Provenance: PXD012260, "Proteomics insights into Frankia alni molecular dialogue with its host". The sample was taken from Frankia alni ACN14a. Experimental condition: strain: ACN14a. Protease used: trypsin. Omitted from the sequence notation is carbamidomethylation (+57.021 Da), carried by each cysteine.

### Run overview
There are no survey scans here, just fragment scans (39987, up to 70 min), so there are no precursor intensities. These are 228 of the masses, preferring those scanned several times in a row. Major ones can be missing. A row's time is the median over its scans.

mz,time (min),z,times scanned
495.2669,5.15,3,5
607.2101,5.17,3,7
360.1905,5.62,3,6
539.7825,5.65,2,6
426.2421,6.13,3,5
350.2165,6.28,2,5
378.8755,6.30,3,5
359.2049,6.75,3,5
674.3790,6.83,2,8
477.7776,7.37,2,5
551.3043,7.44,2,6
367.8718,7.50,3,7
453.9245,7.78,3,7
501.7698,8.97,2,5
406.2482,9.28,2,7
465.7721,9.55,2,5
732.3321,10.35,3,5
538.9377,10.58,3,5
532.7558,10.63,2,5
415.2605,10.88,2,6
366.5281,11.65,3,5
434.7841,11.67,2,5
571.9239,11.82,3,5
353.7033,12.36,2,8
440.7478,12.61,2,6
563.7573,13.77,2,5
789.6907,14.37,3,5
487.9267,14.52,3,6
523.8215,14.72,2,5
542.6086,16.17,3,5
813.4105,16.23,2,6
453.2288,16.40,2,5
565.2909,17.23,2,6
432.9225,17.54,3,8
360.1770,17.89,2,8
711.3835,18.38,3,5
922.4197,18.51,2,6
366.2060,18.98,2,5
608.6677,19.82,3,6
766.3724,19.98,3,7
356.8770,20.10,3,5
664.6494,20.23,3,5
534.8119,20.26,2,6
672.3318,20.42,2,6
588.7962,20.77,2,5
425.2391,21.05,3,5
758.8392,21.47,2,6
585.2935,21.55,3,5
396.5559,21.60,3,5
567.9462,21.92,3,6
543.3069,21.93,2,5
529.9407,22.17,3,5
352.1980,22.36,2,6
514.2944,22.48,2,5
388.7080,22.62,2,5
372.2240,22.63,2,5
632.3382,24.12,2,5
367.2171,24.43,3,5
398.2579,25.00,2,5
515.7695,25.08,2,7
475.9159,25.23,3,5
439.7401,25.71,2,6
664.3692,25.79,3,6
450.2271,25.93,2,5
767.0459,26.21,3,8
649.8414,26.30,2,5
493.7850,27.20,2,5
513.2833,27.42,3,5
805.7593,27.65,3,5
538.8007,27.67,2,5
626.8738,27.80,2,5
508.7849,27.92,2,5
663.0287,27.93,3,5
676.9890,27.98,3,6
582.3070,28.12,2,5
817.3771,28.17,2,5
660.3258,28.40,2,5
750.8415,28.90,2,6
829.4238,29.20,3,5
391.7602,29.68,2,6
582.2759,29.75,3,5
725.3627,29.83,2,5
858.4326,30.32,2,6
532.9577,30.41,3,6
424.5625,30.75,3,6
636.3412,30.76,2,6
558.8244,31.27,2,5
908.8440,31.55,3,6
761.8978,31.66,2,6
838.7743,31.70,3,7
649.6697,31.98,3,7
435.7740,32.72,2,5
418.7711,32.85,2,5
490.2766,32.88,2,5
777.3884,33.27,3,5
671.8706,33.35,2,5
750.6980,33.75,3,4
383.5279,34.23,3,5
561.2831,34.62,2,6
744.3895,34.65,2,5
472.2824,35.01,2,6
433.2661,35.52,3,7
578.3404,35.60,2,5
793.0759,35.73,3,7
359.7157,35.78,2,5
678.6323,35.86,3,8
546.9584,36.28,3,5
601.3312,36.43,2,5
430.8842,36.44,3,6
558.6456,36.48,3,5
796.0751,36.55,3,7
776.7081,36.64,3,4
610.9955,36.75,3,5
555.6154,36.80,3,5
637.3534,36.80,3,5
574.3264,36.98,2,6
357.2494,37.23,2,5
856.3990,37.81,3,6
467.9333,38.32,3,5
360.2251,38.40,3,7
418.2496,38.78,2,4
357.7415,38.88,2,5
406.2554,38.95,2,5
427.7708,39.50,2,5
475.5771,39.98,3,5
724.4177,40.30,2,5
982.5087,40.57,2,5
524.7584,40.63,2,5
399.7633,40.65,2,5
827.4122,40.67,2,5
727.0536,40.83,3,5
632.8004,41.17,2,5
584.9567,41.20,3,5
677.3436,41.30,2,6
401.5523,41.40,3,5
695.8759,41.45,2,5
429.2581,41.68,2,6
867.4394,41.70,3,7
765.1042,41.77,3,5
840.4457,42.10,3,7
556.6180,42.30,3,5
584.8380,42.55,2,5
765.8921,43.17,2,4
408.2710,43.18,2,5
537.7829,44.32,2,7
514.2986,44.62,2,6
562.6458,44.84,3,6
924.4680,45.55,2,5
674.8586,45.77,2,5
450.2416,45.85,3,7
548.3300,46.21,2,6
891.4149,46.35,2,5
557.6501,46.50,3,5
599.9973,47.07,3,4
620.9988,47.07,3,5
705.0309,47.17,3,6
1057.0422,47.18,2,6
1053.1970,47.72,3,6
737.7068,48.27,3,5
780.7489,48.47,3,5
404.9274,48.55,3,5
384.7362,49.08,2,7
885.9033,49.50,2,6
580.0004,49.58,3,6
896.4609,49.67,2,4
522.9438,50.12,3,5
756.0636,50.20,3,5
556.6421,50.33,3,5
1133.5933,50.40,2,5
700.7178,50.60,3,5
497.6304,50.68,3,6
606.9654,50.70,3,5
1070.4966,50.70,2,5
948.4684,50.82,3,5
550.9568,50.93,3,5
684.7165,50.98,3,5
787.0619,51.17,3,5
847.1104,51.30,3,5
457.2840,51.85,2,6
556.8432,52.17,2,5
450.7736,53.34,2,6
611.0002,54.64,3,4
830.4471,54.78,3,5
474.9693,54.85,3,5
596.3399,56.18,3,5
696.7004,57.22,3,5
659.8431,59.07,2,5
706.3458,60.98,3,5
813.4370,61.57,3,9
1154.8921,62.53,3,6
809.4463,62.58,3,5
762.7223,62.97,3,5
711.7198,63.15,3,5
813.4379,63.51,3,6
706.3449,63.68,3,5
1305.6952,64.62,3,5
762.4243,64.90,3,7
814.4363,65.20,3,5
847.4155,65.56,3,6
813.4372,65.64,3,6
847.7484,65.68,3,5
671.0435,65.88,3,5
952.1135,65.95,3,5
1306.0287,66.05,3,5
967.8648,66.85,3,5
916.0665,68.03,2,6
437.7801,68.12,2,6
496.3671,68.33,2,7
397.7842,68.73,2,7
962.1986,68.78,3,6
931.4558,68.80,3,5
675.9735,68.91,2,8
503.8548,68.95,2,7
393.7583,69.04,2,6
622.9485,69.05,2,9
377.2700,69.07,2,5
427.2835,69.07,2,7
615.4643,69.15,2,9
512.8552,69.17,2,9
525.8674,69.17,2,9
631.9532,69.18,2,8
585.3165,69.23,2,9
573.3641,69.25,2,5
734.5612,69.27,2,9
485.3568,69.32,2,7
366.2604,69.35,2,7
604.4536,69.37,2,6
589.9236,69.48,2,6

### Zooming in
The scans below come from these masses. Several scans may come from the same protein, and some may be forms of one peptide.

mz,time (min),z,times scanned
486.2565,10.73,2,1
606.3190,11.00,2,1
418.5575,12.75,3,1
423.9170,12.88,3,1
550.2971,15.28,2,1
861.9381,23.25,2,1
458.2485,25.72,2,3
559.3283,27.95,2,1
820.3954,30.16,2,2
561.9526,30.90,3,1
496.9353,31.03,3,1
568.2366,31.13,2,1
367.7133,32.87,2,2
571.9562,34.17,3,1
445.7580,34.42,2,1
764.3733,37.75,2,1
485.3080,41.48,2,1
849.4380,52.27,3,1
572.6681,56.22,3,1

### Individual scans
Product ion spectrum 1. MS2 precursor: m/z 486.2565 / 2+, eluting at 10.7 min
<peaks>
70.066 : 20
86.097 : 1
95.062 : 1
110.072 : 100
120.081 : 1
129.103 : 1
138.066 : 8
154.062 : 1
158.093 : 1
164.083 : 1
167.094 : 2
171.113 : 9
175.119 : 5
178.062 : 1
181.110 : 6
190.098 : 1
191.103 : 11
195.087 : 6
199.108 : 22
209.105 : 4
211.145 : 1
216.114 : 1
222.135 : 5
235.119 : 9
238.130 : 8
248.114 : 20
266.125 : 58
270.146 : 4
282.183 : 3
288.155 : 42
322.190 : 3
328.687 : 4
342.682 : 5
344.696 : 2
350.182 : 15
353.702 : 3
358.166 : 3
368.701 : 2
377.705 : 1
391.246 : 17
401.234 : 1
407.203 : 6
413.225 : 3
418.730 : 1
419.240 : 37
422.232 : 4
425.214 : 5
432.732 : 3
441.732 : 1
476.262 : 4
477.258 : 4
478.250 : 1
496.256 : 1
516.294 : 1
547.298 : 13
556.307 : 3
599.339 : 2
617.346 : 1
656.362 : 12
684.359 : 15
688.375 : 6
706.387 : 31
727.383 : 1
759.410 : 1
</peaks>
Fragment annotation:
191.103,y2
288.155,y3
425.214,y4
496.256,y5
706.387,y7
353.702,y7++
266.125,b3
476.262,b5
547.298,b6
684.359,b7
342.682,b7++
441.732,b9++
270.146,y3-H2O
407.203,y4-H2O
688.375,y7-H2O
344.696,y7-H2O++
413.225,y8-H2O++
248.114,b3-H2O
238.130,a3
656.362,a7
167.094,internal GH-CO
171.113,internal PT-CO
181.110,internal AH-CO
195.087,internal GH
199.108,internal PT
209.105,internal AH
211.145,internal PL
235.119,internal HP
282.183,internal PLA
322.190,internal LAH
419.240,internal HPLA
516.294,internal PLAHP
70.066,immonium P
86.097,immonium L/I
110.072,immonium H
Candidates:
1. AGHPLAHPTA, probability 99%
From: Esterase (FRAAL3585, Q0RJT2)

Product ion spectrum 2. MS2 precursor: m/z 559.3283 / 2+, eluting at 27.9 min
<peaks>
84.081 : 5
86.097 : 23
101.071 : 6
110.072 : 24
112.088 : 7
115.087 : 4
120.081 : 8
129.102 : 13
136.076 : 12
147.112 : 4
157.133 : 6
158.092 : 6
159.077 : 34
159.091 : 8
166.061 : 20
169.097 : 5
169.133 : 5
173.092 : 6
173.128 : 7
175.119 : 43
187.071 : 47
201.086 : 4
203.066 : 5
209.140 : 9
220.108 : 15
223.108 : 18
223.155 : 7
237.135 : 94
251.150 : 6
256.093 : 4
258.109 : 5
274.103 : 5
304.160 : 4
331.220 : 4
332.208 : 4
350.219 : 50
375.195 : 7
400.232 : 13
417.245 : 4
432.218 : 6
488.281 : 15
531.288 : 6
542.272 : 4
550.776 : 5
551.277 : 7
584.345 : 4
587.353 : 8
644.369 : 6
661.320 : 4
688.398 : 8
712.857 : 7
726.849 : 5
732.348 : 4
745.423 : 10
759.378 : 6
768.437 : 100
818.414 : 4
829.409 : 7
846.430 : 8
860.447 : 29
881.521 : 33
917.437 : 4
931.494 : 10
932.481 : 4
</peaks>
Fragment annotation:
175.119,y1
768.437,y8
881.521,y9
237.135,b2
350.219,b3
158.092,y1-NH3
332.208,b3-H2O
209.140,a2
169.097,internal PA
223.155,internal HL-CO
251.150,internal HL
86.097,immonium L/I
110.072,immonium H
112.088,immonium R-NH3
Candidates:
1. VHLPSPAVAAR, probability 90%
From: Transcriptional regulator (GntR-family) (FRAAL4915, Q0RG33)

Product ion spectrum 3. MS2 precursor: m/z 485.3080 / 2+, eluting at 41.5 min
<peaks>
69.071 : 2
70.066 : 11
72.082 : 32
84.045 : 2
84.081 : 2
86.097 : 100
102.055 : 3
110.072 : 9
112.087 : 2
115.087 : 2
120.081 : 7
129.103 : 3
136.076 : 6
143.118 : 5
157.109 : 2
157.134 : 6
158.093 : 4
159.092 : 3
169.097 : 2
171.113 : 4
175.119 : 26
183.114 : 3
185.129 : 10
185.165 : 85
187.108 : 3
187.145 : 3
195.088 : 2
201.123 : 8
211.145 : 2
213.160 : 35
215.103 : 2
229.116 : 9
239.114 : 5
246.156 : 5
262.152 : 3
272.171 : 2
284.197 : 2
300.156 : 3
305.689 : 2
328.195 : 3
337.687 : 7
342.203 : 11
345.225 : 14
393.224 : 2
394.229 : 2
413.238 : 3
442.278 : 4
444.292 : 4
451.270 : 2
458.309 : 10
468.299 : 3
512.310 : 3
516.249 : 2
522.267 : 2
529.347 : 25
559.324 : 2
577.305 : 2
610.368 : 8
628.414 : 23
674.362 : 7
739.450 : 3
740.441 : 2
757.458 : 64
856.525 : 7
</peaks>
Fragment annotation:
175.119,y1
246.156,y2
345.225,y3
458.309,y4
529.347,y5
628.414,y6
757.458,y7
856.525,y8
213.160,b2
342.203,b3
512.310,b5
157.109,y1-H2O
158.093,y1-NH3
328.195,y3-NH3
739.450,y7-H2O
185.165,a2
143.118,internal VA-CO
157.134,internal AL-CO
171.113,internal VA
185.129,internal AL
201.123,internal VE-CO
229.116,internal VE
284.197,internal VAL
300.156,internal EVA
413.238,internal EVAL
72.082,immonium V
84.045,immonium E-H2O
86.097,immonium L/I
102.055,immonium E
112.087,immonium R-NH3
Candidates:
1. IVEVALVAR, probability 99%
From: DinB-like domain-containing protein (FRAAL4001, Q0RIM5)

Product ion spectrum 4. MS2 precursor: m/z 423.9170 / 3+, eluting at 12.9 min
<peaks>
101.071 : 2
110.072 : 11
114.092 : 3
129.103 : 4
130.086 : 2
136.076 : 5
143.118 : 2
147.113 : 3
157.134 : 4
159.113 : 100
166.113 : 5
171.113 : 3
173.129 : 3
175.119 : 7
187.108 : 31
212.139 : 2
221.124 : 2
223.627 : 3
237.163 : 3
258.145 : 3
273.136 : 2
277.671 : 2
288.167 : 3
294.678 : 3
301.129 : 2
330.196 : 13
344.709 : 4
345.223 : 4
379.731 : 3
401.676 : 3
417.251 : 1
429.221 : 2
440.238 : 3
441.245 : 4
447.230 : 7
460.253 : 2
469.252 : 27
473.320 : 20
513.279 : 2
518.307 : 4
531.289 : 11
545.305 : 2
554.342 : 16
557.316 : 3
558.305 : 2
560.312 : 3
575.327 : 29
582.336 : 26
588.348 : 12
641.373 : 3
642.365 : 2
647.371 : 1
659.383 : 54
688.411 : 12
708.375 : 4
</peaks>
Fragment annotation:
147.113,y1
518.307,y4
575.327,y5
288.167,y5++
688.411,y6
344.709,y6++
469.252,b5
582.336,b6
129.103,y1-H2O
130.086,y1-NH3
558.305,y5-NH3
554.342,a6
429.221,internal GTNR
Candidates:
1. RGPTGIIGTNRK, probability 99%
From: ferredoxin--NADP(+) reductase (fprA, Q0RKC4)
Likely co-fragmented peptide: SVADGLRK, charge 2, m/z 423.24; its peaks: b2 187.108, b3 258.145, y4 473.320, y5 588.348, y6 659.383

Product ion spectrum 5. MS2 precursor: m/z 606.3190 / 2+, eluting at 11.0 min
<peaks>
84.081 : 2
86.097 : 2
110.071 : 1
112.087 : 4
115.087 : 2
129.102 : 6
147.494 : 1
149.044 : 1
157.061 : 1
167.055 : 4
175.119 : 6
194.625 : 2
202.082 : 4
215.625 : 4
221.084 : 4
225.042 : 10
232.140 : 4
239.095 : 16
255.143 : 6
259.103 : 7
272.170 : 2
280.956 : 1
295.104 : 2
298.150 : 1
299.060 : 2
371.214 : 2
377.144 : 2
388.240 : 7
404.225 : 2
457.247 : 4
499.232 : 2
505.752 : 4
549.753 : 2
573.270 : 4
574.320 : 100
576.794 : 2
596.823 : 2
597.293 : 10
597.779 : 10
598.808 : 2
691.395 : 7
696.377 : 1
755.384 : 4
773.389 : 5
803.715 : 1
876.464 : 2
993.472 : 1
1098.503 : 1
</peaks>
Fragment annotation:
175.119,y1
272.170,y2
755.384,y7
457.247,b5
696.377,b8
255.143,y2-NH3
499.232,y4-NH3
876.464,b10-CH4SO
115.087,a2
574.320,p-CH4SO++
112.087,immonium R-NH3
Candidates:
1. AATGRPAAPM[Oxidation]PR, probability 90%
From: Esterase (FRAAL3585, Q0RJT2)

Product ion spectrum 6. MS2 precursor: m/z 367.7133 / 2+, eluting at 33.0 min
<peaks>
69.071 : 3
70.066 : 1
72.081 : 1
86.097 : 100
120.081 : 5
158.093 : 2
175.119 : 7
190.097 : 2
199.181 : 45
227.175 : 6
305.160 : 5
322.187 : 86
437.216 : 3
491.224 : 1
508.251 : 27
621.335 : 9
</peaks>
Fragment annotation: -
Candidates: not identified

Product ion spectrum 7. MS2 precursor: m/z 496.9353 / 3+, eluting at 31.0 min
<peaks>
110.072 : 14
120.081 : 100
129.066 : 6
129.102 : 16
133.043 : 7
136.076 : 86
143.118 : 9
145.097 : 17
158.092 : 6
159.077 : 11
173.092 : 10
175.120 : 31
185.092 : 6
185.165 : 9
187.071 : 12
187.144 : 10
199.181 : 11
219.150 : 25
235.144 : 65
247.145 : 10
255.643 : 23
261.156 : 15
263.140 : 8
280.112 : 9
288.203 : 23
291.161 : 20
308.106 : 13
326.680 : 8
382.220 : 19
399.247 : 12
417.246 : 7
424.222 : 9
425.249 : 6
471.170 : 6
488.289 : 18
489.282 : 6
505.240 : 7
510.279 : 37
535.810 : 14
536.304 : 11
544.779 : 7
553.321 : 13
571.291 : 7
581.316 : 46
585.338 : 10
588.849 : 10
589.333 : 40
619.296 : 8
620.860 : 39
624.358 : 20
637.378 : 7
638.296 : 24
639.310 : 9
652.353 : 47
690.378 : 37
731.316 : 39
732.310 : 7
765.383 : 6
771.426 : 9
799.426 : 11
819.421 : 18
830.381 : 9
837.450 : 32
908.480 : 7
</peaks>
Fragment annotation:
175.120,y1
288.203,y2
417.246,y3
589.333,y5
690.378,y6
837.450,y7
908.480,y8
382.220,b4
510.279,b5
255.643,b5++
581.316,b6
291.161,b6++
652.353,b7
326.680,b7++
799.426,b8
158.092,y1-NH3
553.321,a6
624.358,a7
771.426,a8
145.097,internal TA-CO
173.092,internal TA
120.081,immonium F
Candidates:
1. RGPAQAAFTTAELR, probability 99%
From: ferredoxin--NADP(+) reductase (fprA, Q0RKC4)

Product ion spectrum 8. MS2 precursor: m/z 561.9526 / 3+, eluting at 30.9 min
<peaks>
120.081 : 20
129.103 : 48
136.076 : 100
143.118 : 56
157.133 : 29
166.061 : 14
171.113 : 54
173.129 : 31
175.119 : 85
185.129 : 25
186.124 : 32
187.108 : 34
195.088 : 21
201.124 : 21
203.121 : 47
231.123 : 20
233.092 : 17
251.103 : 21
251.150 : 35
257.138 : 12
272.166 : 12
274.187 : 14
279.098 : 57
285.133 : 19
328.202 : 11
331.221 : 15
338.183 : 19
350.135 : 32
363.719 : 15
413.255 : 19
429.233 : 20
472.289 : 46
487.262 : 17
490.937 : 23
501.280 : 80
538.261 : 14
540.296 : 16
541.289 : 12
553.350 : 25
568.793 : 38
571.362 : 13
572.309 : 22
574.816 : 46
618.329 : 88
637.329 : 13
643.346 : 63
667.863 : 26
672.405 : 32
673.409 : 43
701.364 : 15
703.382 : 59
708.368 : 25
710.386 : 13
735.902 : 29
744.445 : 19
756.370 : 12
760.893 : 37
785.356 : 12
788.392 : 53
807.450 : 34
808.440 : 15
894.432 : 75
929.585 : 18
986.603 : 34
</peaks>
Fragment annotation:
175.119,y1
331.221,y2
487.262,y9++
568.793,y10++
618.329,y11++
667.863,y12++
703.382,y13++
760.893,y14++
279.098,b2
350.135,b3
756.370,y7-NH3
251.103,a2
136.076,immonium Y
Candidates:
1. YDAVVYTVGAQGERR, probability 99%
From: ferredoxin--NADP(+) reductase (fprA, Q0RKC4)

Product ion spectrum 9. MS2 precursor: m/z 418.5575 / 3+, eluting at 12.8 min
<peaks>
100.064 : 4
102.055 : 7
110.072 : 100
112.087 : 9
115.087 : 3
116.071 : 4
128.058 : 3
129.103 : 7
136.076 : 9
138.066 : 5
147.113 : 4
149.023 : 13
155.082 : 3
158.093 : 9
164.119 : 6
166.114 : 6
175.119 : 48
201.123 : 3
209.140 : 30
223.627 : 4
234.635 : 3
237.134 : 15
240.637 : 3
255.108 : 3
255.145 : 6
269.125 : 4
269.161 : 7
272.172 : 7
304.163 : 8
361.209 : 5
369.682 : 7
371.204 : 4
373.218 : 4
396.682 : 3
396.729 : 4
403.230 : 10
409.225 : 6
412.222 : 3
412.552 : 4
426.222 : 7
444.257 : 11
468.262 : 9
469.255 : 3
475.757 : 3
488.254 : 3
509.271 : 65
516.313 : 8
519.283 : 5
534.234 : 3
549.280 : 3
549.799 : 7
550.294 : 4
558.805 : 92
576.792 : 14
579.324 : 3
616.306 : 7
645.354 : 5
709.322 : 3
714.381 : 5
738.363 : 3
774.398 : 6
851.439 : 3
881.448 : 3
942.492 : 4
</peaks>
Fragment annotation:
175.119,y1
304.163,y2
403.230,y3
516.313,y4
645.354,y5
774.398,y6
509.271,y8++
558.805,y9++
237.134,b2
240.637,b4++
369.682,b6++
851.439,b7
426.222,b7++
475.757,b8++
158.093,y1-NH3
549.799,y9-H2O++
550.294,y9-NH3++
209.140,a2
412.552,p-H2O+++
102.055,immonium E
110.072,immonium H
112.087,immonium R-NH3
Candidates:
1. HVSREELVER, probability 99%
From: ferredoxin--NADP(+) reductase (fprA, Q0RKC4)

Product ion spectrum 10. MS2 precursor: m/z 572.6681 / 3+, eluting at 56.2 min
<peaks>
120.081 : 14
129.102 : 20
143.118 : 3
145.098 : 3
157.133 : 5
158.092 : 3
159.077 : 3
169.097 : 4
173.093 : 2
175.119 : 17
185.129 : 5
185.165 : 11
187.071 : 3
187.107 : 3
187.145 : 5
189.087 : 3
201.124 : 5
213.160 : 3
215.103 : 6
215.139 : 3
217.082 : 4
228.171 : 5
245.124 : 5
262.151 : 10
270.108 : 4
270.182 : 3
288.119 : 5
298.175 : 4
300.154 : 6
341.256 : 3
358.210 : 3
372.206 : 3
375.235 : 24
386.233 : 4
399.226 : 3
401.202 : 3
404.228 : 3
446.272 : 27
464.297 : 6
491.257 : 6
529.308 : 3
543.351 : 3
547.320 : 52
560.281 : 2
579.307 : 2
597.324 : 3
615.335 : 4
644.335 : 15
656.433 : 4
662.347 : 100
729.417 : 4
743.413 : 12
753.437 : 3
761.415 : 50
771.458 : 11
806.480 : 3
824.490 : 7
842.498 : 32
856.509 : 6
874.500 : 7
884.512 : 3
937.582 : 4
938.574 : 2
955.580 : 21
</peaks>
Fragment annotation:
175.119,y1
262.151,y2
375.235,y3
446.272,y4
547.320,y5
662.347,y6
761.415,y7
874.500,y8
228.171,b2
341.256,b3
543.351,b5
656.433,b6
771.458,b7
386.233,b7++
842.498,b8
955.580,b9
158.092,y1-NH3
245.124,y2-NH3
358.210,y3-NH3
529.308,y5-H2O
644.335,y6-H2O
372.206,y7-H2O++
824.490,b8-H2O
145.098,internal TA-CO
157.133,internal AL-CO
159.077,internal DA-CO
173.093,internal TA
185.129,internal AL
185.165,internal LV-CO
187.071,internal DA
187.107,internal VD-CO
187.145,internal LT-CO
189.087,internal DT-CO
201.124,internal LS
213.160,internal LV
215.103,internal VD
215.139,internal LT
217.082,internal DT
270.108,internal DTA-H2O
288.119,internal DTA
300.154,internal LDA
399.226,internal DALV
401.202,internal TLDA
Candidates:
1. VKLTTLDALVDTALSR, probability 98%
From: ferredoxin--NADP(+) reductase (fprA, Q0RKC4)

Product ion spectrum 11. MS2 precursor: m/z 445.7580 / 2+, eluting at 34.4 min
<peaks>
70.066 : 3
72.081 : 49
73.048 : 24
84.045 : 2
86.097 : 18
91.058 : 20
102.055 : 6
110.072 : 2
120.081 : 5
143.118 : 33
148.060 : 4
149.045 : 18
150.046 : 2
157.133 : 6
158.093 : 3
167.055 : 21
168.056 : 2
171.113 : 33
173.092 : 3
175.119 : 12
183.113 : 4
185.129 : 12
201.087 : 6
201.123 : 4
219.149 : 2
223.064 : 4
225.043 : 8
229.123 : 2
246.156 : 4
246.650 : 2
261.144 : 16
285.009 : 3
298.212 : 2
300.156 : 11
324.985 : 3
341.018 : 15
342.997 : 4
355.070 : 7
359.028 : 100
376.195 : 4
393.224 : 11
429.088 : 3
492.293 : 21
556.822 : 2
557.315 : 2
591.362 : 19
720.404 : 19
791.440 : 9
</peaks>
Fragment annotation:
175.119,y1
246.156,y2
393.224,y3
492.293,y4
246.650,y4++
591.362,y5
720.404,y6
791.440,y7
171.113,b2
300.156,b3
158.093,y1-NH3
376.195,y3-NH3
143.118,a2
173.092,internal AE-CO
201.087,internal AE
72.081,immonium V
84.045,immonium E-H2O
102.055,immonium E
120.081,immonium F
Candidates:
1. VAEVVFAR, probability 99%
From: ferredoxin--NADP(+) reductase (fprA, Q0RKC4)

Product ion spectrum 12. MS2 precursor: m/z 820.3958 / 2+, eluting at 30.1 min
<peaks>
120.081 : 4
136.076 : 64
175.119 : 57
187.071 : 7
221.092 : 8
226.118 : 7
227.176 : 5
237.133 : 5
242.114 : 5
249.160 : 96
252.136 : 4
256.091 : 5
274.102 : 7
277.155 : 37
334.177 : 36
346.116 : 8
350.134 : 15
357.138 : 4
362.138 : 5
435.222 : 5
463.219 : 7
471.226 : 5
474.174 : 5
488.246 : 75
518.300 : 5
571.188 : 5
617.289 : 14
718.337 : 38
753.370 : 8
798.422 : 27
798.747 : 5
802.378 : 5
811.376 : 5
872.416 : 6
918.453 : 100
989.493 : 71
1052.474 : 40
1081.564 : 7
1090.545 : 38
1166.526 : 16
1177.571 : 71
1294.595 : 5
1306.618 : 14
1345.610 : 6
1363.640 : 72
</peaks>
Fragment annotation:
175.119,y1
488.246,y4
617.289,y5
718.337,y6
918.453,y8
989.493,y9
1090.545,y10
1177.571,y11
1306.618,y12
1363.640,y13
277.155,b2
334.177,b3
463.219,b4
249.160,a2
435.222,a4
187.071,internal GE
221.092,internal YG
256.091,internal GES-H2O
274.102,internal GES
350.134,internal YGE
136.076,immonium Y
Candidates:
1. LYGESTAVTTEPTDR, probability 99%
From: Esterase (FRAAL3585, Q0RJT2)

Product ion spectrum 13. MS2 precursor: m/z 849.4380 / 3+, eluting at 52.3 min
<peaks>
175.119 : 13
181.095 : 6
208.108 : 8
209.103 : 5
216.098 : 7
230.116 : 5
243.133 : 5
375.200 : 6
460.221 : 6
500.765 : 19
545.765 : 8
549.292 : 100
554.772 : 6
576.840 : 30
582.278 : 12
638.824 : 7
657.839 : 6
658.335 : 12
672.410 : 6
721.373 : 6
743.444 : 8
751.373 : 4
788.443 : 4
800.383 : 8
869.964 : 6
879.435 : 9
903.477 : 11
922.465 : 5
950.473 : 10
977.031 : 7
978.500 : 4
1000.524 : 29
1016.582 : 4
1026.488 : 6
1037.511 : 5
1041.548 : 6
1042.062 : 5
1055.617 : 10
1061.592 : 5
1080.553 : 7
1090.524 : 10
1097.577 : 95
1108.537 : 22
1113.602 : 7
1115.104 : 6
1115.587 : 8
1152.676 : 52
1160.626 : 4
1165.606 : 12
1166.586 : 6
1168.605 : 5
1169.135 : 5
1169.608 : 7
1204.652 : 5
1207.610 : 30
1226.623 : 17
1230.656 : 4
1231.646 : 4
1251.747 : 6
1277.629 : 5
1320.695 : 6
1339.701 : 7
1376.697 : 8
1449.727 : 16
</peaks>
Fragment annotation:
175.119,y1
375.200,y3
672.410,y6
743.444,y7
903.477,y8
1000.524,y9
500.765,y9++
1097.577,y10
549.292,y10++
1226.623,y11
1339.701,y12
230.116,b3
751.373,b8
879.435,b9
950.473,b10
1037.511,b11
1108.537,b12
554.772,b12++
1207.610,b13
1320.695,b14
1449.727,b15
1080.553,y10-NH3
1090.524,b12-H2O
545.765,b12-H2O++
243.133,internal IE
Candidates:
1. GATLGDVHQASAVIEPPCAALLAER, probability 99%
From: Transcriptional regulator (GntR-family) (FRAAL4915, Q0RG33)

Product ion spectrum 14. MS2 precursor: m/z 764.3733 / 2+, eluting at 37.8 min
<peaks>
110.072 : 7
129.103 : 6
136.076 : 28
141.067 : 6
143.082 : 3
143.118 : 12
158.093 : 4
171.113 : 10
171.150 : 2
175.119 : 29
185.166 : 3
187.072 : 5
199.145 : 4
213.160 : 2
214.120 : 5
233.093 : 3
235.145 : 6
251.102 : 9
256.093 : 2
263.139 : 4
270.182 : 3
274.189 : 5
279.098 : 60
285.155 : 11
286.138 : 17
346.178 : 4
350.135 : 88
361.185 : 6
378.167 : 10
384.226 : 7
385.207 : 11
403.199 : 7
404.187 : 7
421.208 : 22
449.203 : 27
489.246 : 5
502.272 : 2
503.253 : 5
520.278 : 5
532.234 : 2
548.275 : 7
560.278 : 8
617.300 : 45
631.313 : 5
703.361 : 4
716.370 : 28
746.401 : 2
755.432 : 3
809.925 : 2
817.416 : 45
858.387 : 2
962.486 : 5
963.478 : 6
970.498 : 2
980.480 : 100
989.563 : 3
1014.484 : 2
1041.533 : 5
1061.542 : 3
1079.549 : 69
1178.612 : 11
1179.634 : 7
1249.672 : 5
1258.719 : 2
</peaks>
Against scan 8, the neutral mass is about 156.10 Da lighter. Shared peaks include that scan's b2, b3 and y1.
Fragment annotation:
175.119,y1
361.185,y3
489.246,y4
560.278,y5
617.300,y6
716.370,y7
817.416,y8
980.480,y9
1079.549,y10
1178.612,y11
279.098,b2
350.135,b3
449.203,b4
548.275,b5
158.093,y1-NH3
1061.542,y10-H2O
251.102,a2
421.208,a4
520.278,a5
143.118,internal AV-CO
171.113,internal AV
171.150,internal VV-CO
187.072,internal DA
199.145,internal VV
235.145,internal VY-CO
263.139,internal VY
270.182,internal AVV
286.138,internal DAV
385.207,internal DAVV
136.076,immonium Y
Candidates:
1. YDAVVYTVGAQGER, probability 99%
From: ferredoxin--NADP(+) reductase (fprA, Q0RKC4)

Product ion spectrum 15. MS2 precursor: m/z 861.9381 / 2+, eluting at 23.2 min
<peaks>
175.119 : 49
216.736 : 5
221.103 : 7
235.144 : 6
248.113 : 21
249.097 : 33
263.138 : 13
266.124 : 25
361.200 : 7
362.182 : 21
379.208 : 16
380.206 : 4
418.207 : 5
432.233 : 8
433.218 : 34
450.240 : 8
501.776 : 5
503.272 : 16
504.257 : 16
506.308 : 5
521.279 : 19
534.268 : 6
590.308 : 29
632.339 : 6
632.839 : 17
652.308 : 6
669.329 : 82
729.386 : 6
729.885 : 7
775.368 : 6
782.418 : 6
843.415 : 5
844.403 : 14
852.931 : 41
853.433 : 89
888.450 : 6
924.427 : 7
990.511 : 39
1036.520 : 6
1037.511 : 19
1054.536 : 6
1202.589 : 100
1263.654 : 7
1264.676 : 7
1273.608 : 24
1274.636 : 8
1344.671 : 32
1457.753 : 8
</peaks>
Fragment annotation:
175.119,y1
669.329,y7
782.418,y8
990.511,y10
1202.589,y12
1273.608,y13
1344.671,y14
1457.753,y15
729.386,y15++
266.124,b2
379.208,b3
450.240,b4
521.279,b5
1054.536,b10
652.308,y7-NH3
248.113,b2-H2O
249.097,b2-NH3
361.200,b3-H2O
362.182,b3-NH3
432.233,b4-H2O
433.218,b4-NH3
503.272,b5-H2O
504.257,b5-NH3
924.427,b9-NH3
1036.520,b10-H2O
1037.511,b10-NH3
852.931,p-H2O++
853.433,p-NH3++
534.268,internal PDHAI
729.885,y15++ M+1
Candidates:
1. QHLAAPDHAIPGGPADR, probability 99%
From: Transcriptional regulator (GntR-family) (FRAAL4915, Q0RG33)

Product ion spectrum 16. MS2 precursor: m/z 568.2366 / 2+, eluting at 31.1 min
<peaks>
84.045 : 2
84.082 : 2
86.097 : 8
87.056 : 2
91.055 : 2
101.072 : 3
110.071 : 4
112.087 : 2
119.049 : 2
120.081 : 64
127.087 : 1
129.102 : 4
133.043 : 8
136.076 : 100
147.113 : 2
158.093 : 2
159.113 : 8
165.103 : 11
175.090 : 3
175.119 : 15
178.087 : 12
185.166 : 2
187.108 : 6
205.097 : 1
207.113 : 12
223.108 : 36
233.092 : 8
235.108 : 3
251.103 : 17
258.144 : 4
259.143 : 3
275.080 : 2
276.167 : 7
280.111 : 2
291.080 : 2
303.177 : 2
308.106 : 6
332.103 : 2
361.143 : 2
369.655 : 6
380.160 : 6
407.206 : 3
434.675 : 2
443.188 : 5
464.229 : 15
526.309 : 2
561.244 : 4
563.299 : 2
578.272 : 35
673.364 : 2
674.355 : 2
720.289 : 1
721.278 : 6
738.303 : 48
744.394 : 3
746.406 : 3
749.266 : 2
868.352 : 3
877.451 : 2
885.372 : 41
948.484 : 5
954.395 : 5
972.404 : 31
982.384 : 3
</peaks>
Fragment annotation:
175.119,y1
276.167,y2
407.206,y3
464.229,y4
578.272,y5
738.303,y6
369.655,y6++
885.372,y7
443.188,y7++
972.404,y8
251.103,b2
158.093,y1-NH3
259.143,y2-NH3
561.244,y5-NH3
720.289,y6-H2O
721.278,y6-NH3
361.143,y6-NH3++
868.352,y7-NH3
434.675,y7-NH3++
954.395,y8-H2O
233.092,b2-H2O
380.160,b3-H2O
223.108,a2
207.113,internal SF-CO
235.108,internal SF
275.080,internal CN
280.111,internal FC-CO
308.106,internal FC
332.103,internal CNG
87.056,immonium N
112.087,immonium R-NH3
120.081,immonium F
133.043,immonium C(cam)
136.076,immonium Y
Candidates:
1. YSFCNGMTR, probability 99%
From: Esterase (FRAAL3585, Q0RJT2)

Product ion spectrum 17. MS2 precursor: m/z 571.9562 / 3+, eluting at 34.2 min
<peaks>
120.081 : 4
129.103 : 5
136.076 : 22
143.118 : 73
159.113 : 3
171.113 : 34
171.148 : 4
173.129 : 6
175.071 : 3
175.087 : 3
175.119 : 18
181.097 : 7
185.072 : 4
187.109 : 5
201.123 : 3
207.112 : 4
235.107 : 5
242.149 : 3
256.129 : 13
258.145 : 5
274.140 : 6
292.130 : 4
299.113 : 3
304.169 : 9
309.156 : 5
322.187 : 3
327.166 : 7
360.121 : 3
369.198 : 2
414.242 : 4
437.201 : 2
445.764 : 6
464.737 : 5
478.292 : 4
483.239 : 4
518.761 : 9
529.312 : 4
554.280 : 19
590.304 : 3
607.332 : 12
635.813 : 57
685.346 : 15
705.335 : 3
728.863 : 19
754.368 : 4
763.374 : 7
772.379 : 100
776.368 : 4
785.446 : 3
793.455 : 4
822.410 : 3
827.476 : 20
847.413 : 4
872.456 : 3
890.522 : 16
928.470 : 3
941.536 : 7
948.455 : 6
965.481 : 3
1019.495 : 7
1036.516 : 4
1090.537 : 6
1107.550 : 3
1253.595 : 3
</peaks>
Fragment annotation:
175.119,y1
322.187,y2
478.292,y3
607.332,y4
304.169,y4++
965.481,y8
483.239,y8++
1036.516,y9
518.761,y9++
554.280,y10++
635.813,y11++
685.346,y12++
728.863,y13++
772.379,y14++
171.113,b2
258.145,b3
590.304,y4-NH3
705.335,y5-NH3
776.368,y6-NH3
847.413,y7-NH3
948.455,y8-NH3
1019.495,y9-NH3
1090.537,y10-NH3
1253.595,y11-NH3
763.374,y14-H2O++
327.166,b4-H2O
143.118,a2
159.113,internal VS-CO
175.071,internal SS
187.109,internal VS
207.112,internal YA-CO
235.107,internal YA
256.129,internal VSS-H2O
274.140,internal VSS
437.201,internal SSVY
120.081,immonium F
136.076,immonium Y
Candidates:
1. AVSSVYAATAADERFR, probability 99%
From: ferredoxin--NADP(+) reductase (fprA, Q0RKC4)

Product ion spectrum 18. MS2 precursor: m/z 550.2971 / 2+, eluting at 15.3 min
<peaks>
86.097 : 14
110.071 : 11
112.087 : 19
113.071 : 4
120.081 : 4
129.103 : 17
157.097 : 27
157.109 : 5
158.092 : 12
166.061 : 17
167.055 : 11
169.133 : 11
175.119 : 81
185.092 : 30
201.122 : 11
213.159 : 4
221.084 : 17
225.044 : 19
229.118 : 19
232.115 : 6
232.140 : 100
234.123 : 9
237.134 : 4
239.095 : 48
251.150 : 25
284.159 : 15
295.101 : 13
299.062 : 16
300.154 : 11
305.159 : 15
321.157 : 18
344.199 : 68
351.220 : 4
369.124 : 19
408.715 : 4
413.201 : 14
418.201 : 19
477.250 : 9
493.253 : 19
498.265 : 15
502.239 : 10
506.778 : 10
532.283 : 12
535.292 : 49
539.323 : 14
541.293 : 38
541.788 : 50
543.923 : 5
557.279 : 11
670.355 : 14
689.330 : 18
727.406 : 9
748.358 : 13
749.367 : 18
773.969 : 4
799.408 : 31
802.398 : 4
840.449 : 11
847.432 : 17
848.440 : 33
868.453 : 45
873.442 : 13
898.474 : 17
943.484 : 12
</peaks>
Fragment annotation:
175.119,y1
232.140,y2
418.201,y4
344.199,y6++
408.715,y7++
506.778,y9++
185.092,b2
284.159,b3
413.201,b4
868.453,b8
157.109,y1-H2O
158.092,y1-NH3
557.279,y5-NH3
670.355,y6-NH3
799.408,y7-NH3
898.474,y8-NH3
498.265,y9-NH3++
157.097,a2
541.293,p-H2O++
541.788,p-NH3++
201.122,internal VE-CO
229.118,internal VE
86.097,immonium L/I
112.087,immonium R-NH3
Candidates:
1. SPVEIRGEGR, probability 99%
From: ferredoxin--NADP(+) reductase (fprA, Q0RKC4)

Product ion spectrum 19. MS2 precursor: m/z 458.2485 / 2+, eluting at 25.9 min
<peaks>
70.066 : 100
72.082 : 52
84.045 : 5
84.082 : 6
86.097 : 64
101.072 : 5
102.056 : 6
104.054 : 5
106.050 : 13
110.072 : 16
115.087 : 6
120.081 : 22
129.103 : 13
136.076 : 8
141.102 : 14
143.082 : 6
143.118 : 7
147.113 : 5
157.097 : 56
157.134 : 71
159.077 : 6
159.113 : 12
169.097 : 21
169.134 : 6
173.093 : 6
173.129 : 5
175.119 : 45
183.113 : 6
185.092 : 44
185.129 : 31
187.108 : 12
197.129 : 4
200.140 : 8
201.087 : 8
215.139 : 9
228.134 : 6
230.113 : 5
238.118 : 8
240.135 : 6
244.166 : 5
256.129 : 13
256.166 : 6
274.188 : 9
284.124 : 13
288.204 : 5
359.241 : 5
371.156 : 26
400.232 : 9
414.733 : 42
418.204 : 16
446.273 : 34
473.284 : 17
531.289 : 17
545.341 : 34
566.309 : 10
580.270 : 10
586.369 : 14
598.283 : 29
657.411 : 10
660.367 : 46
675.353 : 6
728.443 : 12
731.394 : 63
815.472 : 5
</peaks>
Fragment annotation:
175.119,y1
288.204,y2
359.241,y3
446.273,y4
545.341,y5
660.367,y6
414.733,y8++
185.092,b2
256.129,b3
371.156,b4
238.118,b3-H2O
157.097,a2
228.134,a3
141.102,internal PA-CO
157.134,internal AL-CO
159.077,internal SA
159.113,internal VS-CO
169.097,internal PA
185.129,internal AL
187.108,internal VS
284.124,internal PAD
70.066,immonium P
72.082,immonium V
86.097,immonium L/I
Candidates:
1. SPADVSALR, probability 99%
From: Transcriptional regulator (GntR-family) (FRAAL4915, Q0RG33)

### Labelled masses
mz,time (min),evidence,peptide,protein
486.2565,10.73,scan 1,AGHPLAHPTA,Esterase (Q0RJT2)
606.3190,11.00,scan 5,AATGRPAAPM[Oxidation]PR,Esterase (Q0RJT2)
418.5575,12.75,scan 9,HVSREELVER,fprA
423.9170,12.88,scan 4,RGPTGIIGTNRK,fprA
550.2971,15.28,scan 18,SPVEIRGEGR,fprA
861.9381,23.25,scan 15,QHLAAPDHAIPGGPADR,Transcriptional regulator (GntR-family) (Q0RG33)
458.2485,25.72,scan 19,SPADVSALR,Transcriptional regulator (GntR-family) (Q0RG33)
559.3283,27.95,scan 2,VHLPSPAVAAR,Transcriptional regulator (GntR-family) (Q0RG33)
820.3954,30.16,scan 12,LYGESTAVTTEPTDR,Esterase (Q0RJT2)
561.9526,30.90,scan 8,YDAVVYTVGAQGERR,fprA
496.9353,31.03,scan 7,RGPAQAAFTTAELR,fprA
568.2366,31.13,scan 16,YSFCNGMTR,Esterase (Q0RJT2)
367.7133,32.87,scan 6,unknown,-
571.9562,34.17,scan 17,AVSSVYAATAADERFR,fprA
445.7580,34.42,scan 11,VAEVVFAR,fprA
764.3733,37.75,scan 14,YDAVVYTVGAQGER,fprA
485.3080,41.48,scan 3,IVEVALVAR,DinB-like domain-containing protein (Q0RIM5)
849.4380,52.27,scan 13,GATLGDVHQASAVIEPPCAALLAER,Transcriptional regulator (GntR-family) (Q0RG33)
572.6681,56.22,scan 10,VKLTTLDALVDTALSR,fprA

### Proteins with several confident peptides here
- Scans 1, 5, 12 and 16: 4 peptides of Esterase (FRAAL3585, Q0RJT2). These scans cover residues 123-134, 139-147, 157-171 and 234-243 of its 243 residues.
- Scans 2, 13, 15 and 19: 4 peptides of Transcriptional regulator (GntR-family) (FRAAL4915, Q0RG33). These scans cover residues 75-85, 95-119, 121-129 and 240-256 of its 263 residues.
- Scans 4, 7, 8, 9, 10, 11, 14, 17 and 18: 9 peptides of ferredoxin--NADP(+) reductase (fprA, Q0RKC4). These scans cover residues 59-74, 84-108, 197-210, 281-298, 369-380 and 449-464 of its 470 residues.